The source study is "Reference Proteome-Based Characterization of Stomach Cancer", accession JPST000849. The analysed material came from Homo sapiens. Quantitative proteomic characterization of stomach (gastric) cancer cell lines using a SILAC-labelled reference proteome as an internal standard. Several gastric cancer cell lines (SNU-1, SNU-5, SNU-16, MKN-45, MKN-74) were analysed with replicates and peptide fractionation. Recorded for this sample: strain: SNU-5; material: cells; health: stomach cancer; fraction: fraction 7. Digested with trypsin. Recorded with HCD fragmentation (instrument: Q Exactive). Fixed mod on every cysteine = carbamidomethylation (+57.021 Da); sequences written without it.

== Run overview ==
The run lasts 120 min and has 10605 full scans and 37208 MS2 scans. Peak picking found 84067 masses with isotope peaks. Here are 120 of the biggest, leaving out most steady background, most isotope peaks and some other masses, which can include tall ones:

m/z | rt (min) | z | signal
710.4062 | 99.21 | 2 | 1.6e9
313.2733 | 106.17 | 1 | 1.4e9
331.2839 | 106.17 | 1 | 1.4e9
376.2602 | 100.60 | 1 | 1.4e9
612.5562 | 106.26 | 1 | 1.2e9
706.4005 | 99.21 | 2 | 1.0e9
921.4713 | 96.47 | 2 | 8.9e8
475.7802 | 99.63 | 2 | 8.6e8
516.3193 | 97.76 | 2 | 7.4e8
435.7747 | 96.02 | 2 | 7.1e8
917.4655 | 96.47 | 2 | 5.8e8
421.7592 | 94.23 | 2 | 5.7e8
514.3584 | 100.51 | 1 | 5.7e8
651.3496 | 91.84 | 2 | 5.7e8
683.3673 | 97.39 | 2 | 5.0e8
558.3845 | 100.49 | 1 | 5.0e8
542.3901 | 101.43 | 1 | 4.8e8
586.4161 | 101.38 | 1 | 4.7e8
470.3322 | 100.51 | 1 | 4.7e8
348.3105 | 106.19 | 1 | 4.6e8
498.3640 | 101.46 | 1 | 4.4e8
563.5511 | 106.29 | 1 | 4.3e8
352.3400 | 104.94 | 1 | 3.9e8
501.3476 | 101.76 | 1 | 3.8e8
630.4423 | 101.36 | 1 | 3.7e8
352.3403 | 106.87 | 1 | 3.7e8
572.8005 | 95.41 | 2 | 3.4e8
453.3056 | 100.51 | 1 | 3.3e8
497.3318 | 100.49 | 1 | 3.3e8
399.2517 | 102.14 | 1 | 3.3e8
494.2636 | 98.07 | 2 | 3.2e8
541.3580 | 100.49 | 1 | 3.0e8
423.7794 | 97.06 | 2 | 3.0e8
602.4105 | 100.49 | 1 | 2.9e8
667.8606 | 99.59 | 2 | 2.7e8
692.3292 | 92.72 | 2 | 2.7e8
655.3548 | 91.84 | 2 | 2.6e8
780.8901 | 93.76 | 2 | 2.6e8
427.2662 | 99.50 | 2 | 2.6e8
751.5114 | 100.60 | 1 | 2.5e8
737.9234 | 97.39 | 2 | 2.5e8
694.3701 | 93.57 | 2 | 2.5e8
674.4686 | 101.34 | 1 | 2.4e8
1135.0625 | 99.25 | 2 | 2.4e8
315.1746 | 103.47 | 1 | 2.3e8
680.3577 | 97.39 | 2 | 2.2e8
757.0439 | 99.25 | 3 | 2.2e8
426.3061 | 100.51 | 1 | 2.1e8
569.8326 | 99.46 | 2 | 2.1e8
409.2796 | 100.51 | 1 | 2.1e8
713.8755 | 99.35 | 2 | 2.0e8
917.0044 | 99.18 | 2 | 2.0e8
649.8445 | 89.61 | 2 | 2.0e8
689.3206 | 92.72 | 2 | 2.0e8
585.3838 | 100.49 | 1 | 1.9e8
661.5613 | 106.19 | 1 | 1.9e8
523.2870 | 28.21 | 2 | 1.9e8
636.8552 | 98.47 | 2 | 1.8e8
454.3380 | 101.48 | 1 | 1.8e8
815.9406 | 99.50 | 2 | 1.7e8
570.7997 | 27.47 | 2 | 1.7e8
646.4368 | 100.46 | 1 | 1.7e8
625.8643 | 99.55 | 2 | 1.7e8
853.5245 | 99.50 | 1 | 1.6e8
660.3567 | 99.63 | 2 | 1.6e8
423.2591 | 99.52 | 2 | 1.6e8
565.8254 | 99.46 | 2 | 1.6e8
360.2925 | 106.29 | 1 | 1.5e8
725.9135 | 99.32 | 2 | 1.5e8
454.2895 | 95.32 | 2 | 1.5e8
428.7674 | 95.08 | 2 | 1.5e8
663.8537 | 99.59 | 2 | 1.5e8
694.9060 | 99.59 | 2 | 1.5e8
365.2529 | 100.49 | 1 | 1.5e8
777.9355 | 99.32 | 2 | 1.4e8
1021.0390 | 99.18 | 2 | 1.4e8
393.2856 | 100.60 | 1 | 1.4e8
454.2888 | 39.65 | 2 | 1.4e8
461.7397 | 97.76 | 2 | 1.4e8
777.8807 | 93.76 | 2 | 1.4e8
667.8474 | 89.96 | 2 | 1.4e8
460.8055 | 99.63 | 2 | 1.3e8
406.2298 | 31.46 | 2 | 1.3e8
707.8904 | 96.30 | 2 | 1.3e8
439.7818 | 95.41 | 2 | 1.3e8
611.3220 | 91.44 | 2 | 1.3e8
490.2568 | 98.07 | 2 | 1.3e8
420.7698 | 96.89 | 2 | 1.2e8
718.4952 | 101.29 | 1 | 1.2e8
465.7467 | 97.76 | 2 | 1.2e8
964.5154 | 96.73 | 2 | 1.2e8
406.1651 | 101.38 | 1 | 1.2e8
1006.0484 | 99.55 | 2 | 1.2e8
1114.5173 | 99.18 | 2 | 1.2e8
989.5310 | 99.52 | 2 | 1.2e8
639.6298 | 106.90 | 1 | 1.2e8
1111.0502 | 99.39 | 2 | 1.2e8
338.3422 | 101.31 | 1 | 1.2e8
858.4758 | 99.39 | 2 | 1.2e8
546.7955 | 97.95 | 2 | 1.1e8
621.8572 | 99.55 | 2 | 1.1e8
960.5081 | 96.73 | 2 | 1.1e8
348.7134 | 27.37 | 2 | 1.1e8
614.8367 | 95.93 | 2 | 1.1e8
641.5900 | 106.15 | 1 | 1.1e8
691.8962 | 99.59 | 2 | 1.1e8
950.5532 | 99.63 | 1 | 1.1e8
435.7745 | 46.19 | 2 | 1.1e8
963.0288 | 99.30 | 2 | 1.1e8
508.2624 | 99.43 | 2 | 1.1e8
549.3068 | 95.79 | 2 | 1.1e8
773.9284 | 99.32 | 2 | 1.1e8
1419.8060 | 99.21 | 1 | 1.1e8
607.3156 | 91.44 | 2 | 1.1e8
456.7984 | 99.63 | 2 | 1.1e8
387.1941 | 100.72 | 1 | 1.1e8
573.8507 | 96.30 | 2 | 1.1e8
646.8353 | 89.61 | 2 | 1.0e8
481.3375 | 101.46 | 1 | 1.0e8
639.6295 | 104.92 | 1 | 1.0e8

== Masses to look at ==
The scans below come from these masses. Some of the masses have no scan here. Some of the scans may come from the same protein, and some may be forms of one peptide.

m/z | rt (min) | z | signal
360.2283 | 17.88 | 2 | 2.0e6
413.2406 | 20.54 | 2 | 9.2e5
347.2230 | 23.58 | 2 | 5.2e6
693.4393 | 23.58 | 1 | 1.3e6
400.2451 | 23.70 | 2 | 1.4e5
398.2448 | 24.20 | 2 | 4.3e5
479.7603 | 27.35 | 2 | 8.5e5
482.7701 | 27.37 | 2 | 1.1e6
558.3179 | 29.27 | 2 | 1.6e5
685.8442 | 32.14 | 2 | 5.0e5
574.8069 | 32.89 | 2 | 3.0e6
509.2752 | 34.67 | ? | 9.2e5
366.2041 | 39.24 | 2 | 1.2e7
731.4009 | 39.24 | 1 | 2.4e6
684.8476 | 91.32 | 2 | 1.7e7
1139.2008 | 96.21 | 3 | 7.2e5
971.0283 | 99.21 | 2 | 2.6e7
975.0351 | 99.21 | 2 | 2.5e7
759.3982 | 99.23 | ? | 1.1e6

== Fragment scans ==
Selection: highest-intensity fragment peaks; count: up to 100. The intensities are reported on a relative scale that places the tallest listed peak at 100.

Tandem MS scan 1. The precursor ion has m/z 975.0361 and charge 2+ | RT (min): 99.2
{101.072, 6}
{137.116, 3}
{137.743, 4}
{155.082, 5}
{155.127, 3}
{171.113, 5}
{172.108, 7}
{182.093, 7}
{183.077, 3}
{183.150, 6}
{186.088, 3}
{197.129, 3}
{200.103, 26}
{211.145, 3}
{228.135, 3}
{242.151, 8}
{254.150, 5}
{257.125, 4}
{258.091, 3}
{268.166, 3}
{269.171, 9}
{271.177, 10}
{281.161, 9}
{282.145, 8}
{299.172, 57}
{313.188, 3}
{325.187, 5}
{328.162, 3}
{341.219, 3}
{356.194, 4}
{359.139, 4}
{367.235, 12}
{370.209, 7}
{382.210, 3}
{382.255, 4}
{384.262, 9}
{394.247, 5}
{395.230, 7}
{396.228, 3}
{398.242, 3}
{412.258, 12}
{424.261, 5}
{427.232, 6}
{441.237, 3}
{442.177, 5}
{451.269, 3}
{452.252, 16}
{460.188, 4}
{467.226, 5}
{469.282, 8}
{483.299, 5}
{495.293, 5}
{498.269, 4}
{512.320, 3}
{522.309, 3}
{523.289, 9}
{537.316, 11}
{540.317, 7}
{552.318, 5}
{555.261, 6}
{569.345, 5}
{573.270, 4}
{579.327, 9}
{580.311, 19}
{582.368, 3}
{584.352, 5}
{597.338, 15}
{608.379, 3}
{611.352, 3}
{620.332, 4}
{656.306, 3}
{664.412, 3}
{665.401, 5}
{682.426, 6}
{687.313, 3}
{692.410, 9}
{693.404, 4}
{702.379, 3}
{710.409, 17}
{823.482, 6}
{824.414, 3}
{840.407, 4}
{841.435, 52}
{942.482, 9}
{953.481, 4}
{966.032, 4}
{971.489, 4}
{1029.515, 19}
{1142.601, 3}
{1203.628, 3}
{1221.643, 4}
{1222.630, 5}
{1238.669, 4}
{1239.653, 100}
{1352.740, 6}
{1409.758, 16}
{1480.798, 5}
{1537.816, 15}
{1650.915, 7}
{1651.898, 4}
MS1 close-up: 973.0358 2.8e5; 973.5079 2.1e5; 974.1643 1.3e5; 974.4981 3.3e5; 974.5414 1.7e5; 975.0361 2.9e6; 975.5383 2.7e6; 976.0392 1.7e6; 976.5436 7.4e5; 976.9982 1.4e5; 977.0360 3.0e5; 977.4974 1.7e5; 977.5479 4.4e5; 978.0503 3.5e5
Peptide call: QAVLGAGLPISTPCTTINK(+8.01)
Probability correct: 0.99
From: Acetyl-CoA acetyltransferase, mitochondrial (ACAT1, P24752)
Peaks accounted for:
a1 101.072
y1-18 137.116
y1 155.127
AV internal 171.113
a2 172.108
b2-18 182.093
b2-17 183.077
LP-28 internal 183.150
GAG internal 186.088
b2 200.103
LP internal 211.145
IN internal 228.135
LGA internal 242.151
PC internal 258.091
GLP internal 268.166
y2 269.171
a3 271.177
b3-18 281.161
b3-17 282.145
b3 299.172
AVLG internal 341.219
TPC internal 359.139
y3 382.255
a4 384.262
b4-18 394.247
b4-17 395.230
b4 412.258
b5-18 451.269
b5-17 452.252
TPCT internal 460.188
b5 469.282
y4 483.299
a6 512.320
b6-18 522.309
b6-17 523.289
b6 540.317
a7 569.345
PCTTI internal 573.270
b7-18 579.327
b7-17 580.311
y5 584.352
b7 597.338
y11^2 620.332
PISTPC internal 656.306
PCTTIN internal 687.313
b8-18 692.410
y7-17 824.414
y7 841.435
y8 942.482
precursor-18^2 966.032
y9 1029.515
y10 1142.601
y11-18 1221.643
y11-17 1222.630
y11 1239.653
y12 1352.740
y13 1409.758
y14 1480.798
y15 1537.816
y16 1650.915

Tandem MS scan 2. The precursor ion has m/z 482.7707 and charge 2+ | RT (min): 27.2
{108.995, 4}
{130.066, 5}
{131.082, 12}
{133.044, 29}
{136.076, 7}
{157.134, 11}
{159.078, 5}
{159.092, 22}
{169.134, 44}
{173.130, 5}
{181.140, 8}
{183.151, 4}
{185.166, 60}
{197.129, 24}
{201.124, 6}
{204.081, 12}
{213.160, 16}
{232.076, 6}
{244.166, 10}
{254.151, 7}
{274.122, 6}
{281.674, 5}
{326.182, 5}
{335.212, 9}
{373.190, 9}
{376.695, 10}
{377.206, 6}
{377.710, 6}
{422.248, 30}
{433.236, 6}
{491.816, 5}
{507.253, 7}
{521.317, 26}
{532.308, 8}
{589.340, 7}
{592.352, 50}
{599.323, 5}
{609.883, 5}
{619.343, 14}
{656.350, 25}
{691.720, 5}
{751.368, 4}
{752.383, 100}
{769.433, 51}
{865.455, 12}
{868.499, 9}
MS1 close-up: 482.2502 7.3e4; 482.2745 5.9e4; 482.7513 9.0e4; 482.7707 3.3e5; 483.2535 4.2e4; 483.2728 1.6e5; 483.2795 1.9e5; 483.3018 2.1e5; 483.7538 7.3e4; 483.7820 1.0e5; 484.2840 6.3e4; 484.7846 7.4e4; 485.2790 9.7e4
Peptide call: VLCAVSGPR(+6.02)
Probability correct: 0.99
From: Exosome complex component MTR3 (EXOSC6, Q5RKV6)
Peaks accounted for:
imm(C(cam)) 133.044
y1 181.140
a2 185.166
CA-28 internal 204.081
b2 213.160
CA internal 232.076
LC internal 274.122
y3 335.212
b3 373.190
y7^2 376.695
y4 422.248
y8^2 433.236
y5 521.317
y6 592.352
y7 752.383
y8 865.455

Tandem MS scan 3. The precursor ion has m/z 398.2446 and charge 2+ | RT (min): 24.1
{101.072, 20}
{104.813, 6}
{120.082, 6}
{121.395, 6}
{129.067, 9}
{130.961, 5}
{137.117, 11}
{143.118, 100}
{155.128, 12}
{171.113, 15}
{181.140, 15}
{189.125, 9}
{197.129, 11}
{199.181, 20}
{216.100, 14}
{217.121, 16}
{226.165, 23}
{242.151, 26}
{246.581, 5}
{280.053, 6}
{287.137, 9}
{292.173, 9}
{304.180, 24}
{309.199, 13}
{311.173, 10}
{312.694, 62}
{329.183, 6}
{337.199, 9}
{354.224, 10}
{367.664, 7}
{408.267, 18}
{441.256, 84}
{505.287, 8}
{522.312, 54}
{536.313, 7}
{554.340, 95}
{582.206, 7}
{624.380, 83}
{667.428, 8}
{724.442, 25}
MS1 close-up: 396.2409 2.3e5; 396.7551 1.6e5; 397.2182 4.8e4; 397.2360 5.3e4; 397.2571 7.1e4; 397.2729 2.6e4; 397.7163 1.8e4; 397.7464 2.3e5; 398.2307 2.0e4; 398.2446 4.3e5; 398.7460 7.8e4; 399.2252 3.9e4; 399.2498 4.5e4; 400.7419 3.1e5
Peptide call: AGLLSQAK(+8.01)
Probability correct: 0.99
From: Exosome complex component MTR3 (EXOSC6, Q5RKV6)
Peaks accounted for:
a2 101.072
b2 129.067
y1-18 137.117
y1 155.128
y2 226.165
b3 242.151
SQA internal 287.137
LSQ-18 internal 311.173
LSQ internal 329.183
y3-17 337.199
y3 354.224
y4 441.256
y5 554.340
y6 667.428
y7 724.442

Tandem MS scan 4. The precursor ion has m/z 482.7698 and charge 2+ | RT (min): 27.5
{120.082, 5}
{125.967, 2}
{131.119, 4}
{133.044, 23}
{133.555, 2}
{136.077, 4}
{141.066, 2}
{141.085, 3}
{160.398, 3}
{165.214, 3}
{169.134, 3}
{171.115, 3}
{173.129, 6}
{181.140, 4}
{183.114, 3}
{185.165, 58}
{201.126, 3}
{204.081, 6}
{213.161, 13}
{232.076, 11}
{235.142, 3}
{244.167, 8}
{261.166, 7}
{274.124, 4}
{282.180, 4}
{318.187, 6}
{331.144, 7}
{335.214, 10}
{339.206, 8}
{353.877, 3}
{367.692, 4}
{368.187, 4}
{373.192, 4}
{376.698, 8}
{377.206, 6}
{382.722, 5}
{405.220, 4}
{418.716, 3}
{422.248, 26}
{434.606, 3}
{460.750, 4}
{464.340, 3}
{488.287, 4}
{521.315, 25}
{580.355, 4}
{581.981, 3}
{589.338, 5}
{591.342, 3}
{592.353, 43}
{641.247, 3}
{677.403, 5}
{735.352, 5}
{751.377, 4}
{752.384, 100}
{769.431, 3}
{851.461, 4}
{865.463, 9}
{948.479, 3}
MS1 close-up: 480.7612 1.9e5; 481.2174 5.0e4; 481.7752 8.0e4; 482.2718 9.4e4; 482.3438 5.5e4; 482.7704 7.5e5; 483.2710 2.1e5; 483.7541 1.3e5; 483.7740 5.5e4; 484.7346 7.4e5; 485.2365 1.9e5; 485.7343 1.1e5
The same precursor as scan 2 and at about the same time. The peaks in common include that scan's y1, y3, y4, y5, y6, y7, y7^2 and y8.
Peptide call: VLCAVSGPR(+6.02)
Probability correct: 0.99
From: Exosome complex component MTR3 (EXOSC6, Q5RKV6)
Peaks accounted for:
imm(C(cam)) 133.044
AV internal 171.115
y1 181.140
a2 185.165
CA-28 internal 204.081
b2 213.161
CA internal 232.076
y2-17 261.166
LC internal 274.124
y3-17 318.187
CAV internal 331.144
y3 335.214
y7-18^2 367.692
b3 373.192
y7^2 376.698
y4-17 405.220
y4 422.248
y5 521.315
y6 592.353
y7-17 735.352
y7 752.384
y8 865.463

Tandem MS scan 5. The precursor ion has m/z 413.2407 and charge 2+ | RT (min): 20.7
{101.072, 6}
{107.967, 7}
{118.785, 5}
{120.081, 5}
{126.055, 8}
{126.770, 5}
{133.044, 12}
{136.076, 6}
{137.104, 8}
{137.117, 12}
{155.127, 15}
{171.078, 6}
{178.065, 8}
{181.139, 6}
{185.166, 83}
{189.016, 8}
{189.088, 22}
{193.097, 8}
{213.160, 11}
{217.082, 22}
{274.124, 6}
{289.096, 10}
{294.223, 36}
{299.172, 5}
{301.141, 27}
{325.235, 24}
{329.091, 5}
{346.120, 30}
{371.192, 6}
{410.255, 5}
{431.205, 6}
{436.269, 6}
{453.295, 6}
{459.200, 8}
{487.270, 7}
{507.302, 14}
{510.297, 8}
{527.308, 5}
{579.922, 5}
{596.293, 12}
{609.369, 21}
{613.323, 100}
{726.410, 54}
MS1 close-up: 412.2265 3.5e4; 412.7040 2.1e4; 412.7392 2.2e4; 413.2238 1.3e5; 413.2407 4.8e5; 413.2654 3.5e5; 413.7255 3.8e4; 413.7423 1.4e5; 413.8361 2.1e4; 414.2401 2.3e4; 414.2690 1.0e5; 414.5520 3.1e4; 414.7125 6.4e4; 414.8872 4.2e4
Peptide call: VLCQGLK(+8.01)
Probability correct: 0.99
From: Ribonuclease inhibitor (RNH1, P13489)
Peaks accounted for:
imm(Q) 101.072
imm(C(cam)) 133.044
y1-18 137.117
y1 155.127
a2 185.166
b2 213.160
LC internal 274.124
CQ internal 289.096
QGL internal 299.172
y3 325.235
CQG internal 346.120
y4-17 436.269
y4 453.295
y5-17 596.293
y5 613.323
y6 726.410

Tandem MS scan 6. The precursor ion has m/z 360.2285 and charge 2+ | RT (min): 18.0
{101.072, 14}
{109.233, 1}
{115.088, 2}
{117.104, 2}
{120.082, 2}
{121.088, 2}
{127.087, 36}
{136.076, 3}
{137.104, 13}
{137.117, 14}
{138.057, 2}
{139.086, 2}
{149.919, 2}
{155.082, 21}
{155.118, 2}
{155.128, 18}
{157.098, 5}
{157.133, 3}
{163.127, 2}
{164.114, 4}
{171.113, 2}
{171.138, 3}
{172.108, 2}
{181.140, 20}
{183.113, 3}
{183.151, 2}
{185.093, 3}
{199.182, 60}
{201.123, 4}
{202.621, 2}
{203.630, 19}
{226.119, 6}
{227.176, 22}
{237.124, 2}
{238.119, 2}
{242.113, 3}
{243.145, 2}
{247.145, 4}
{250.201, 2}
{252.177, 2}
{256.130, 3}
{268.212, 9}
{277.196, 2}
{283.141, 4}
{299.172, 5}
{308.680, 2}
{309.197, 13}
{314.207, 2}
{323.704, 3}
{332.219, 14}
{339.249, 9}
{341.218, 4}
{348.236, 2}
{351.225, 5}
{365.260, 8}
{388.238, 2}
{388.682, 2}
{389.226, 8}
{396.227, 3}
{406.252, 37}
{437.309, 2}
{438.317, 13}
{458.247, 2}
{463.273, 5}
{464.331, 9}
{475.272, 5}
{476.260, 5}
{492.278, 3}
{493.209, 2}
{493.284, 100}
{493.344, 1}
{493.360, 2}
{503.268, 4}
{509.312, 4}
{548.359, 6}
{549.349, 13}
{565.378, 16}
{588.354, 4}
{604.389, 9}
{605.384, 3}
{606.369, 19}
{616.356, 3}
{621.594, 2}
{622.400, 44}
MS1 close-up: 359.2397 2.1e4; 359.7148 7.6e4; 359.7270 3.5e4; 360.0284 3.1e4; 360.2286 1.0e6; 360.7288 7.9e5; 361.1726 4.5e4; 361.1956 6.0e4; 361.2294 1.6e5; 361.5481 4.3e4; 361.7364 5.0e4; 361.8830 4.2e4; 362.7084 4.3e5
Peptide call: LLSPGAR(+6.02)
Probability correct: 0.99
From: Catechol O-methyltransferase (COMT, P21964)
Peaks accounted for:
PG-28 internal 127.087
PG internal 155.082
SP-28 internal 157.098
y1-18 163.127
y1-17 164.114
y1 181.140
LS-18 internal 183.113
SP internal 185.093
a2 199.182
LS internal 201.123
y4^2 203.630
PGA internal 226.119
b2 227.176
SPG internal 242.113
y5^2 247.145
y2 252.177
y3 309.197
b3 314.207
precursor-18^2 351.225
y4-18 388.238
y4-17 389.226
y4 406.252
y5-18 475.272
y5-17 476.260
y5 493.284
y6-18 588.354
y6 606.369

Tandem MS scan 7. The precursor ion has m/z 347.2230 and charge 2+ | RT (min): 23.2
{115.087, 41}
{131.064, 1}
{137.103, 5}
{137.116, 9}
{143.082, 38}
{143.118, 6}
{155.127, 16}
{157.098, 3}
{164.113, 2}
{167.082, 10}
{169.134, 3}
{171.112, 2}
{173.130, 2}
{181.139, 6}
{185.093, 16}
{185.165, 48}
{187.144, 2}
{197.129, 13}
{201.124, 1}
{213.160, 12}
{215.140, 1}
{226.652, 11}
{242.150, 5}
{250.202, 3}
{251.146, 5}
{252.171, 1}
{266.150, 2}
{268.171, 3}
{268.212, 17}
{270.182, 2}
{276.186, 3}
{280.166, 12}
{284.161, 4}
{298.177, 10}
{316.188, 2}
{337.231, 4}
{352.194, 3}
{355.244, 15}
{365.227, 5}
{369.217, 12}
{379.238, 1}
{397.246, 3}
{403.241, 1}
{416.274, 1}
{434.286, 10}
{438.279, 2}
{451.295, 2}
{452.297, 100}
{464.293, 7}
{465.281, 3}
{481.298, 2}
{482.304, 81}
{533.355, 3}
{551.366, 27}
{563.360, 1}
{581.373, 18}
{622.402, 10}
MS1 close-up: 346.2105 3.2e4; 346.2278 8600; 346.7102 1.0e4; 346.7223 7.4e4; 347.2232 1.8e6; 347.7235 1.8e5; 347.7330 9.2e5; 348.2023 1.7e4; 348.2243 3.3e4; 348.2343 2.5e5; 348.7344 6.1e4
Peptide call: AAVPSIK(+8.01)
Probability correct: 0.99
From: Phosphoglycerate kinase 1 (PGK1, P00558)
Peaks accounted for:
a2 115.087
y1-18 137.116
b2 143.082
AV-28 internal 143.118
y1 155.127
PS-28 internal 157.098
PS-18 internal 167.082
VP-28 internal 169.134
AV internal 171.112
SI-28 internal 173.130
PS internal 185.093
VP internal 197.129
SI internal 201.124
y4^2 226.652
b3 242.150
y2-18 250.202
VPS-18 internal 266.150
y2 268.212
y5^2 276.186
PSI-18 internal 280.166
VPS internal 284.161
PSI internal 298.177
y3-18 337.231
y3 355.244
VPSI internal 397.246
y4-18 434.286
y4 452.297
y5-18 533.355
y5 551.366
y6 622.402

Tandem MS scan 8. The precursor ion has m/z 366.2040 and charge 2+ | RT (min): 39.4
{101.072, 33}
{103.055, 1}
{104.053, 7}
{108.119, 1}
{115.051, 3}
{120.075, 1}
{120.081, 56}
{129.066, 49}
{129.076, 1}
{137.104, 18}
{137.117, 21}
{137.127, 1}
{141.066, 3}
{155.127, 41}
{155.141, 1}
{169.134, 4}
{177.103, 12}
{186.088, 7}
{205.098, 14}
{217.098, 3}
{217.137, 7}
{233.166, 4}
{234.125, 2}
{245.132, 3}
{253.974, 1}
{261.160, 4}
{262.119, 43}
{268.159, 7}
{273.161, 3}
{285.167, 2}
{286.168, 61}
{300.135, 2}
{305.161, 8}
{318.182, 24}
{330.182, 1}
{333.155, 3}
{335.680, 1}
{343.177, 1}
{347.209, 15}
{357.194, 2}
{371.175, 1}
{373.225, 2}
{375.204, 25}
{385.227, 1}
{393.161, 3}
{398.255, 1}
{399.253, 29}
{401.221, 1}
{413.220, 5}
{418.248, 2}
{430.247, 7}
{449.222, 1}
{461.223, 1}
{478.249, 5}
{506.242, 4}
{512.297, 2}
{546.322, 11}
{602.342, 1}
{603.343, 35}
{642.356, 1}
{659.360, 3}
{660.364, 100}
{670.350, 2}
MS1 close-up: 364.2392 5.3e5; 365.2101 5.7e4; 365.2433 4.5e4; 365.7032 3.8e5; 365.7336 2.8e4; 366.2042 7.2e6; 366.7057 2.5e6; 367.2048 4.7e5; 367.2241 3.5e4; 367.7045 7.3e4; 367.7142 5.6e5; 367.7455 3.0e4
Peptide call: AGGFLMK(+8.01)
Probability correct: 0.99
From: Phosphoglycerate kinase 1 (PGK1, P00558)
Peaks accounted for:
a2 101.072
imm(M) 104.053
GG internal 115.051
imm(F) 120.081
b2 129.066
y1-18 137.117
y1 155.127
GF-28 internal 177.103
b3 186.088
GF internal 205.098
LM-28 internal 217.137
FL-28 internal 233.166
LM internal 245.132
FL internal 261.160
GGF internal 262.119
y2-18 268.159
y2 286.168
a4 305.161
GFL internal 318.182
b4 333.155
GGFL internal 375.204
y3 399.253
GFLM internal 449.222
y4 546.322
y5 603.343
y6 660.364

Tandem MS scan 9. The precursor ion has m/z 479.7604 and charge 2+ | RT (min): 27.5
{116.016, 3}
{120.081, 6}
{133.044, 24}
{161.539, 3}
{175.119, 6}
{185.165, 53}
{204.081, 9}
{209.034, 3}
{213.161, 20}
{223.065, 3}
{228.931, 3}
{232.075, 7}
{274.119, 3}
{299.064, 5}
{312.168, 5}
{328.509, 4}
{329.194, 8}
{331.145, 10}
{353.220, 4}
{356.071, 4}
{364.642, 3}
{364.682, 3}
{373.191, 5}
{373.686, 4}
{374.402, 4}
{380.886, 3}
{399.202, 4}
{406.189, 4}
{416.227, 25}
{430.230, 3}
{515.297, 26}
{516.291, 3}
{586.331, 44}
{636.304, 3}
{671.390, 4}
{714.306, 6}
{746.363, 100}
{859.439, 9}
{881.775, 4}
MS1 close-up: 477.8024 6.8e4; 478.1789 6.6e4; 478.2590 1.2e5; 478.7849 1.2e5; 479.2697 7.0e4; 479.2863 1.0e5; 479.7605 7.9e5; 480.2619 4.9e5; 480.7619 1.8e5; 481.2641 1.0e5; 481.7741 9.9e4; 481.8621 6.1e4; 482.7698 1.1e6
Compared with scan 4, the neutral mass is about 6.02 Da lighter. Shared peaks include scan 4's b2 and b3. Moved by the same mass: that scan's y1 to 175.119, y3 to 329.194, y4 to 416.227, y5 to 515.297, y6 to 586.331.
Peptide call: VLCAVSGPR
Probability correct: 0.99
From: Exosome complex component MTR3 (EXOSC6, Q5RKV6)
Peaks accounted for:
imm(C(cam)) 133.044
y1 175.119
a2 185.165
CA-28 internal 204.081
b2 213.161
CA internal 232.075
y3-17 312.168
y3 329.194
CAV internal 331.145
y7-18^2 364.682
b3 373.191
y7^2 373.686
y4-17 399.202
y4 416.227
y8^2 430.230
y5 515.297
y6 586.331
y7 746.363
y8 859.439

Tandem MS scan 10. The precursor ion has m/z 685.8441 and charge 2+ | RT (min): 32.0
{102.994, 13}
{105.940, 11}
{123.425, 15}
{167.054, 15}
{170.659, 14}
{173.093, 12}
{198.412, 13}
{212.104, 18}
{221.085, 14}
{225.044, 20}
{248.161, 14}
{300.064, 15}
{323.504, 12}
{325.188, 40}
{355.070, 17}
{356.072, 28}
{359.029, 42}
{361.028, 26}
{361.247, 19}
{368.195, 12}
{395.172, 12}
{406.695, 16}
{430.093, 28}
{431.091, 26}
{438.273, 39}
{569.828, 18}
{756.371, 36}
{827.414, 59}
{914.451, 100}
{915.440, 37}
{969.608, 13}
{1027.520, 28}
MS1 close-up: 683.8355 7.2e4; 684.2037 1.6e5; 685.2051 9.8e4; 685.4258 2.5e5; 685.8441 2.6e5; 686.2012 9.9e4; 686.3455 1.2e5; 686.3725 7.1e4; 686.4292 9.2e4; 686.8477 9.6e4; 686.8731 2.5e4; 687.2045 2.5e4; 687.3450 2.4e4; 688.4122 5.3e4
Peptide call: ATGNLSASCGSALR(+6.02)
Probability correct: 0.90
From: RUN and FYVE domain-containing protein 1 (RUFY1, Q96T51)
Peaks accounted for:
b2 173.093
b3-18 212.104
y7 756.371
y8 827.414
y9 914.451
y10 1027.520

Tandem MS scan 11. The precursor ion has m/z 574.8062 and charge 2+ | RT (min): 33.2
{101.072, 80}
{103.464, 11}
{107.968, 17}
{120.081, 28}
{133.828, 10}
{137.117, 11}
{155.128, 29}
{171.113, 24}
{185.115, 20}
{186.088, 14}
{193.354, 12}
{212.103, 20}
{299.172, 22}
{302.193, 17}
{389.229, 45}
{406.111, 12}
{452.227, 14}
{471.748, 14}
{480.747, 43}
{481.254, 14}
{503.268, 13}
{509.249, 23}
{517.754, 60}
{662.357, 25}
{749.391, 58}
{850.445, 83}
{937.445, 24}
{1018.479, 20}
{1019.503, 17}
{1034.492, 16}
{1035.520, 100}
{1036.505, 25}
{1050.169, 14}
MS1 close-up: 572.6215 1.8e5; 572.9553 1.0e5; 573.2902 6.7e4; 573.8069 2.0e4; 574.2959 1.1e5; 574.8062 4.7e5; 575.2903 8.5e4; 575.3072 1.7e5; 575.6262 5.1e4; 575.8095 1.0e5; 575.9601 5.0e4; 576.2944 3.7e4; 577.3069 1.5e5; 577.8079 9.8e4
Peptide call: IGQTSSSVSFK(+8.01)
Probability correct: 0.99
From: Integrin alpha-2 (ITGA2, P17301)
Peaks accounted for:
imm(Q) 101.072
imm(F) 120.081
y1-18 137.117
y1 155.128
b2 171.113
GQ internal 186.088
b3 299.172
y2 302.193
y3 389.229
y9-18^2 480.747
y10-18^2 509.249
y6 662.357
y7 749.391
y8 850.445
y10-17 1018.479
y10 1035.520

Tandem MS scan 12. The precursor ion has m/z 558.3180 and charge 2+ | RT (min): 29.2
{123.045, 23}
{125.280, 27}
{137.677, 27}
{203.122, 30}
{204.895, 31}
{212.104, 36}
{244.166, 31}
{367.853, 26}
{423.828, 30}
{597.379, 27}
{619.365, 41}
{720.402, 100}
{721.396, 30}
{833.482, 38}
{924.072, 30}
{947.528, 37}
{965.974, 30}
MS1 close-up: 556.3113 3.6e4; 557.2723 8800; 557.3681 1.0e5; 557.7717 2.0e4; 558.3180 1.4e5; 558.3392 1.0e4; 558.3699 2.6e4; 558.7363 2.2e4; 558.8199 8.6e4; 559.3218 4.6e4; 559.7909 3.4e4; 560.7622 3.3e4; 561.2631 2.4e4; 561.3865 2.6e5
Peptide call: APNLTAQAAPR(+6.02)
Probability correct: 0.90
From: N-alpha-acetyltransferase 80 (NAA80, Q93015)
Peaks accounted for:
y6 619.365
y7 720.402
y8 833.482
y9 947.528

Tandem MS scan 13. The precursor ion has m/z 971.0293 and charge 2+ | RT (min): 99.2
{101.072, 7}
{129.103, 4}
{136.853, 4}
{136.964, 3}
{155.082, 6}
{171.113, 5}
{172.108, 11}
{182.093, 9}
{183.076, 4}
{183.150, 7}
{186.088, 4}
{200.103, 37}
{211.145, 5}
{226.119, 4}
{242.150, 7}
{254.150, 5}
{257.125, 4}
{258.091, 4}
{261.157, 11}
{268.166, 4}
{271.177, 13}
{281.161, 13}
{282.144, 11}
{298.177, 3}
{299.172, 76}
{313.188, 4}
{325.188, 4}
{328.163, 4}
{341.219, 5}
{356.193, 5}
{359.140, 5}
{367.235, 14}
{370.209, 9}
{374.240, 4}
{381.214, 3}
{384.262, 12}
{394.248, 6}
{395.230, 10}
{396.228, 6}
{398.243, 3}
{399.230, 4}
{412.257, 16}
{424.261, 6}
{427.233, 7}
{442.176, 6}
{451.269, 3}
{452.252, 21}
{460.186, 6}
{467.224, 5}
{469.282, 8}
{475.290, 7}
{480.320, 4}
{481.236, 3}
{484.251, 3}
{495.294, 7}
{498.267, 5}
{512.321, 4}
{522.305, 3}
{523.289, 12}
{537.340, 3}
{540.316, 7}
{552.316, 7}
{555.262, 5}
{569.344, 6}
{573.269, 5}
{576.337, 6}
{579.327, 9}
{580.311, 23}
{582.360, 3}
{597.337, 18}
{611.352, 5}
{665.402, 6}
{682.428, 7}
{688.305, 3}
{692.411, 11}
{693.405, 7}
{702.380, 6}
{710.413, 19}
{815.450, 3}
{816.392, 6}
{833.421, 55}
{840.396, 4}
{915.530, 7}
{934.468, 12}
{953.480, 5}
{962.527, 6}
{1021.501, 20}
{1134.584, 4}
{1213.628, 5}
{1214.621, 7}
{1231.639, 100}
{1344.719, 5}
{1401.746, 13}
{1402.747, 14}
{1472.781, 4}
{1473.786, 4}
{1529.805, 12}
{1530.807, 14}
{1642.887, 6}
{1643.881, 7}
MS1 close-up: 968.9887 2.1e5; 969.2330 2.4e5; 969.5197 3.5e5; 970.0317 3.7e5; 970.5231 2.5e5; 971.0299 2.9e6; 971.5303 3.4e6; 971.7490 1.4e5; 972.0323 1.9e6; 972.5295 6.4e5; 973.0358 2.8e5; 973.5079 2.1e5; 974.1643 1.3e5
Relative to scan 1, the neutral mass is about 8.01 Da lighter. The peaks in common include that scan's b2, b3, b4, b5, b6 and b7. Moved by the same mass: that scan's y2 to 261.157, y3 to 374.240, y4 to 475.290, y5 to 576.337, y7 to 833.421.
Peptide call: QAVLGAGLPISTPCTTINK
Probability correct: 0.99
From: Acetyl-CoA acetyltransferase, mitochondrial (ACAT1, P24752)
Peaks accounted for:
a1 101.072
y1-18 129.103
AV internal 171.113
a2 172.108
b2-18 182.093
b2-17 183.076
LP-28 internal 183.150
GAG internal 186.088
b2 200.103
LP internal 211.145
LGA internal 242.150
PC internal 258.091
y2 261.157
GLP internal 268.166
a3 271.177
b3-18 281.161
b3-17 282.144
PIS internal 298.177
b3 299.172
AVLG internal 341.219
TPC internal 359.140
y3 374.240
a4 384.262
b4-18 394.248
b4-17 395.230
b4 412.257
b5-18 451.269
b5-17 452.252
TPCT internal 460.186
b5 469.282
y4 475.290
a6 512.321
b6-18 522.305
b6-17 523.289
b6 540.316
a7 569.344
PCTTI internal 573.269
y5 576.337
b7-18 579.327
b7-17 580.311
b7 597.337
b8-18 692.411
y7-17 816.392
y7 833.421
y8 934.468
y9 1021.501
y10 1134.584
y11-18 1213.628
y11-17 1214.621
y11 1231.639
y12 1344.719
y13 1401.746
y13+i 1402.747
y14 1472.781
y14+i 1473.786
y15 1529.805
y15+i 1530.807
y16 1642.887
y16+i 1643.881

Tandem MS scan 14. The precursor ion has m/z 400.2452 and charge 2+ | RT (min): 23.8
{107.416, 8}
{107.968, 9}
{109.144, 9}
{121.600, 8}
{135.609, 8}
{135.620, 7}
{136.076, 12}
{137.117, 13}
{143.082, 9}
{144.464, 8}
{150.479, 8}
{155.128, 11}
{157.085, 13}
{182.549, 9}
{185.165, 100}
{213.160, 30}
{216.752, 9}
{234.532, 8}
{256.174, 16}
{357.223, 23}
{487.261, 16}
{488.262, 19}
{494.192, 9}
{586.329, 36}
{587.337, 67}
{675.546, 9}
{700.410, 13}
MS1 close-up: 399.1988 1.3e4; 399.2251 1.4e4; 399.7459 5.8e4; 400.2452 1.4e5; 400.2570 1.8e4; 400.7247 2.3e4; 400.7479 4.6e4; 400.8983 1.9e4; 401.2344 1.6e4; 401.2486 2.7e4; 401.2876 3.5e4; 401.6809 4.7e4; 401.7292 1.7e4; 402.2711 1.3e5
Peptide call: VIVMTTK(+8.01)
Probability correct: 0.99
From: Tyrosine-protein phosphatase non-receptor type 11 (PTPN11, Q06124)
Peaks accounted for:
y1-18 137.117
y1 155.128
a2 185.165
b2 213.160
y2 256.174
y3 357.223
y4 488.262
y5 587.337
y6 700.410

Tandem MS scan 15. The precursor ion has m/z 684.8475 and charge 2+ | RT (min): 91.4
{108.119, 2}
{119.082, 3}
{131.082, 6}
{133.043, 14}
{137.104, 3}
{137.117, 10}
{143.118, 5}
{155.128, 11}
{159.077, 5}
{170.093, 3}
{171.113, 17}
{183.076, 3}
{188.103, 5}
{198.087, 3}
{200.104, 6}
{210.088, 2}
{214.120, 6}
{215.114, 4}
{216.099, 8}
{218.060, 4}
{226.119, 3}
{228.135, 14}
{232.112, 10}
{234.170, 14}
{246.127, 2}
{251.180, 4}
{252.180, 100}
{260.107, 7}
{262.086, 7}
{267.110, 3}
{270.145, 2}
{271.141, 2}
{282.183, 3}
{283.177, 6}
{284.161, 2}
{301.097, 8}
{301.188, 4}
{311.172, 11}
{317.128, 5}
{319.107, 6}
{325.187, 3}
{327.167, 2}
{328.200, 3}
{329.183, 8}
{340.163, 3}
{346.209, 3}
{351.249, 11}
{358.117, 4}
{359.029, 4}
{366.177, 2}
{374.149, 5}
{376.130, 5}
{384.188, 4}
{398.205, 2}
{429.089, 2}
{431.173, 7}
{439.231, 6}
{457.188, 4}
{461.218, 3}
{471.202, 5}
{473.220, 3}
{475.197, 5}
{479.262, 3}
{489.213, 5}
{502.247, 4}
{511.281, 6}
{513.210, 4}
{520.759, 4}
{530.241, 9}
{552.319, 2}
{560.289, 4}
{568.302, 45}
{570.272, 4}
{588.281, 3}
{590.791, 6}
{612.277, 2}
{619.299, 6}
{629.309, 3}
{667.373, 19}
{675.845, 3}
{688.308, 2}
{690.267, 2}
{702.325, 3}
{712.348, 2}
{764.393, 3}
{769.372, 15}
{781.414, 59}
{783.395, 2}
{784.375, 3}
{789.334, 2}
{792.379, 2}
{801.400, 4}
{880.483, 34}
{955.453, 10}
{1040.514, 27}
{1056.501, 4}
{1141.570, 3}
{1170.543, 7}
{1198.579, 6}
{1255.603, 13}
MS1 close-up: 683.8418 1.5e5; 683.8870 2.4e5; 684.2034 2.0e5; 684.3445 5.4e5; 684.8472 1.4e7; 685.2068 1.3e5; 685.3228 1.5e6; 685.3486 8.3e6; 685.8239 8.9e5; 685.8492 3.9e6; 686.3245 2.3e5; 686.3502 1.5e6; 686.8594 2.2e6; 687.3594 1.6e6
Peptide call: LGGTCVNVGCVPK(+8.01)
Probability correct: 0.99
From: Glutathione reductase, mitochondrial (GSR, P00390)
Peaks accounted for:
GT-28 internal 131.082
imm(C(cam)) 133.043
y1-18 137.117
a2 143.118
y1 155.128
GT internal 159.077
b2 171.113
GGT-18 internal 198.087
VN internal 214.120
GGT internal 216.099
GC internal 218.060
b3 228.135
CV-28 internal 232.112
y2-18 234.170
y2 252.180
CV internal 260.107
TC internal 262.086
NVG internal 271.141
GTC-18 internal 301.097
a4 301.188
b4-18 311.172
VGC internal 317.128
GTC internal 319.107
b4 329.183
y3 351.249
CVN internal 374.149
GGTC internal 376.130
NVGC internal 431.173
a5 461.218
b5-18 471.202
CVNV internal 473.220
TCVN internal 475.197
b5 489.213
y4 511.281
y9^2 520.759
a6 560.289
y5 568.302
b6-18 570.272
b6 588.281
y11-18^2 590.791
y12-18^2 619.299
y6 667.373
precursor-18^2 675.845
b7 702.325
y7-17 764.393
y7 781.414
b8-17 784.375
b8 801.400
y8 880.483
y9 1040.514
y10 1141.570
y11 1198.579
y12 1255.603

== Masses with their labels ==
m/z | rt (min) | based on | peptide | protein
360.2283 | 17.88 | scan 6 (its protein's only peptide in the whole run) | LLSPGAR(+6.02) | COMT (rests on one peptide)
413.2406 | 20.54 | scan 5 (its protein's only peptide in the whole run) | VLCQGLK(+8.01) | RNH1 (rests on one peptide)
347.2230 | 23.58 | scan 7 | AAVPSIK(+8.01) | PGK1
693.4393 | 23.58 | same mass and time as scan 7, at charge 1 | AAVPSIK(+8.01) | PGK1
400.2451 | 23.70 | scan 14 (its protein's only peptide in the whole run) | VIVMTTK(+8.01) | PTPN11 (rests on one peptide)
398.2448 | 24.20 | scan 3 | AGLLSQAK(+8.01) | EXOSC6
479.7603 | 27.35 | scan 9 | VLCAVSGPR | EXOSC6
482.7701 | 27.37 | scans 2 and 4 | VLCAVSGPR(+6.02) | EXOSC6
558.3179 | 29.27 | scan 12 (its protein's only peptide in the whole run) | APNLTAQAAPR(+6.02) | NAA80 (rests on one peptide)
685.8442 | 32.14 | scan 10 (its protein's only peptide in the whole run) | ATGNLSASCGSALR(+6.02) | RUFY1 (rests on one peptide)
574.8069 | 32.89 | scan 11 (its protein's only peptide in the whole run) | IGQTSSSVSFK(+8.01) | ITGA2 (rests on one peptide)
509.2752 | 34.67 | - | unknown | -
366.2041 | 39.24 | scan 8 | AGGFLMK(+8.01) | PGK1
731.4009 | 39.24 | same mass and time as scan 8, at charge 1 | AGGFLMK(+8.01) | PGK1
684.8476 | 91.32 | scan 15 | LGGTCVNVGCVPK(+8.01) | GSR
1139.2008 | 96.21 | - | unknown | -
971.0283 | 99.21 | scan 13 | QAVLGAGLPISTPCTTINK | ACAT1
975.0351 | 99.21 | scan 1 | QAVLGAGLPISTPCTTINK(+8.01) | ACAT1
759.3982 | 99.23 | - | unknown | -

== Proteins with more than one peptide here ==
- Scans 2, 3, 4 and 9: 2 peptides of Exosome complex component MTR3 (EXOSC6, Q5RKV6). These scans cover residues 43-50 and 62-70 of its 272 residues.
- Scans 7 and 8: 2 peptides of Phosphoglycerate kinase 1 (PGK1, P00558). These scans cover residues 42-48 and 185-191 of its 417 residues.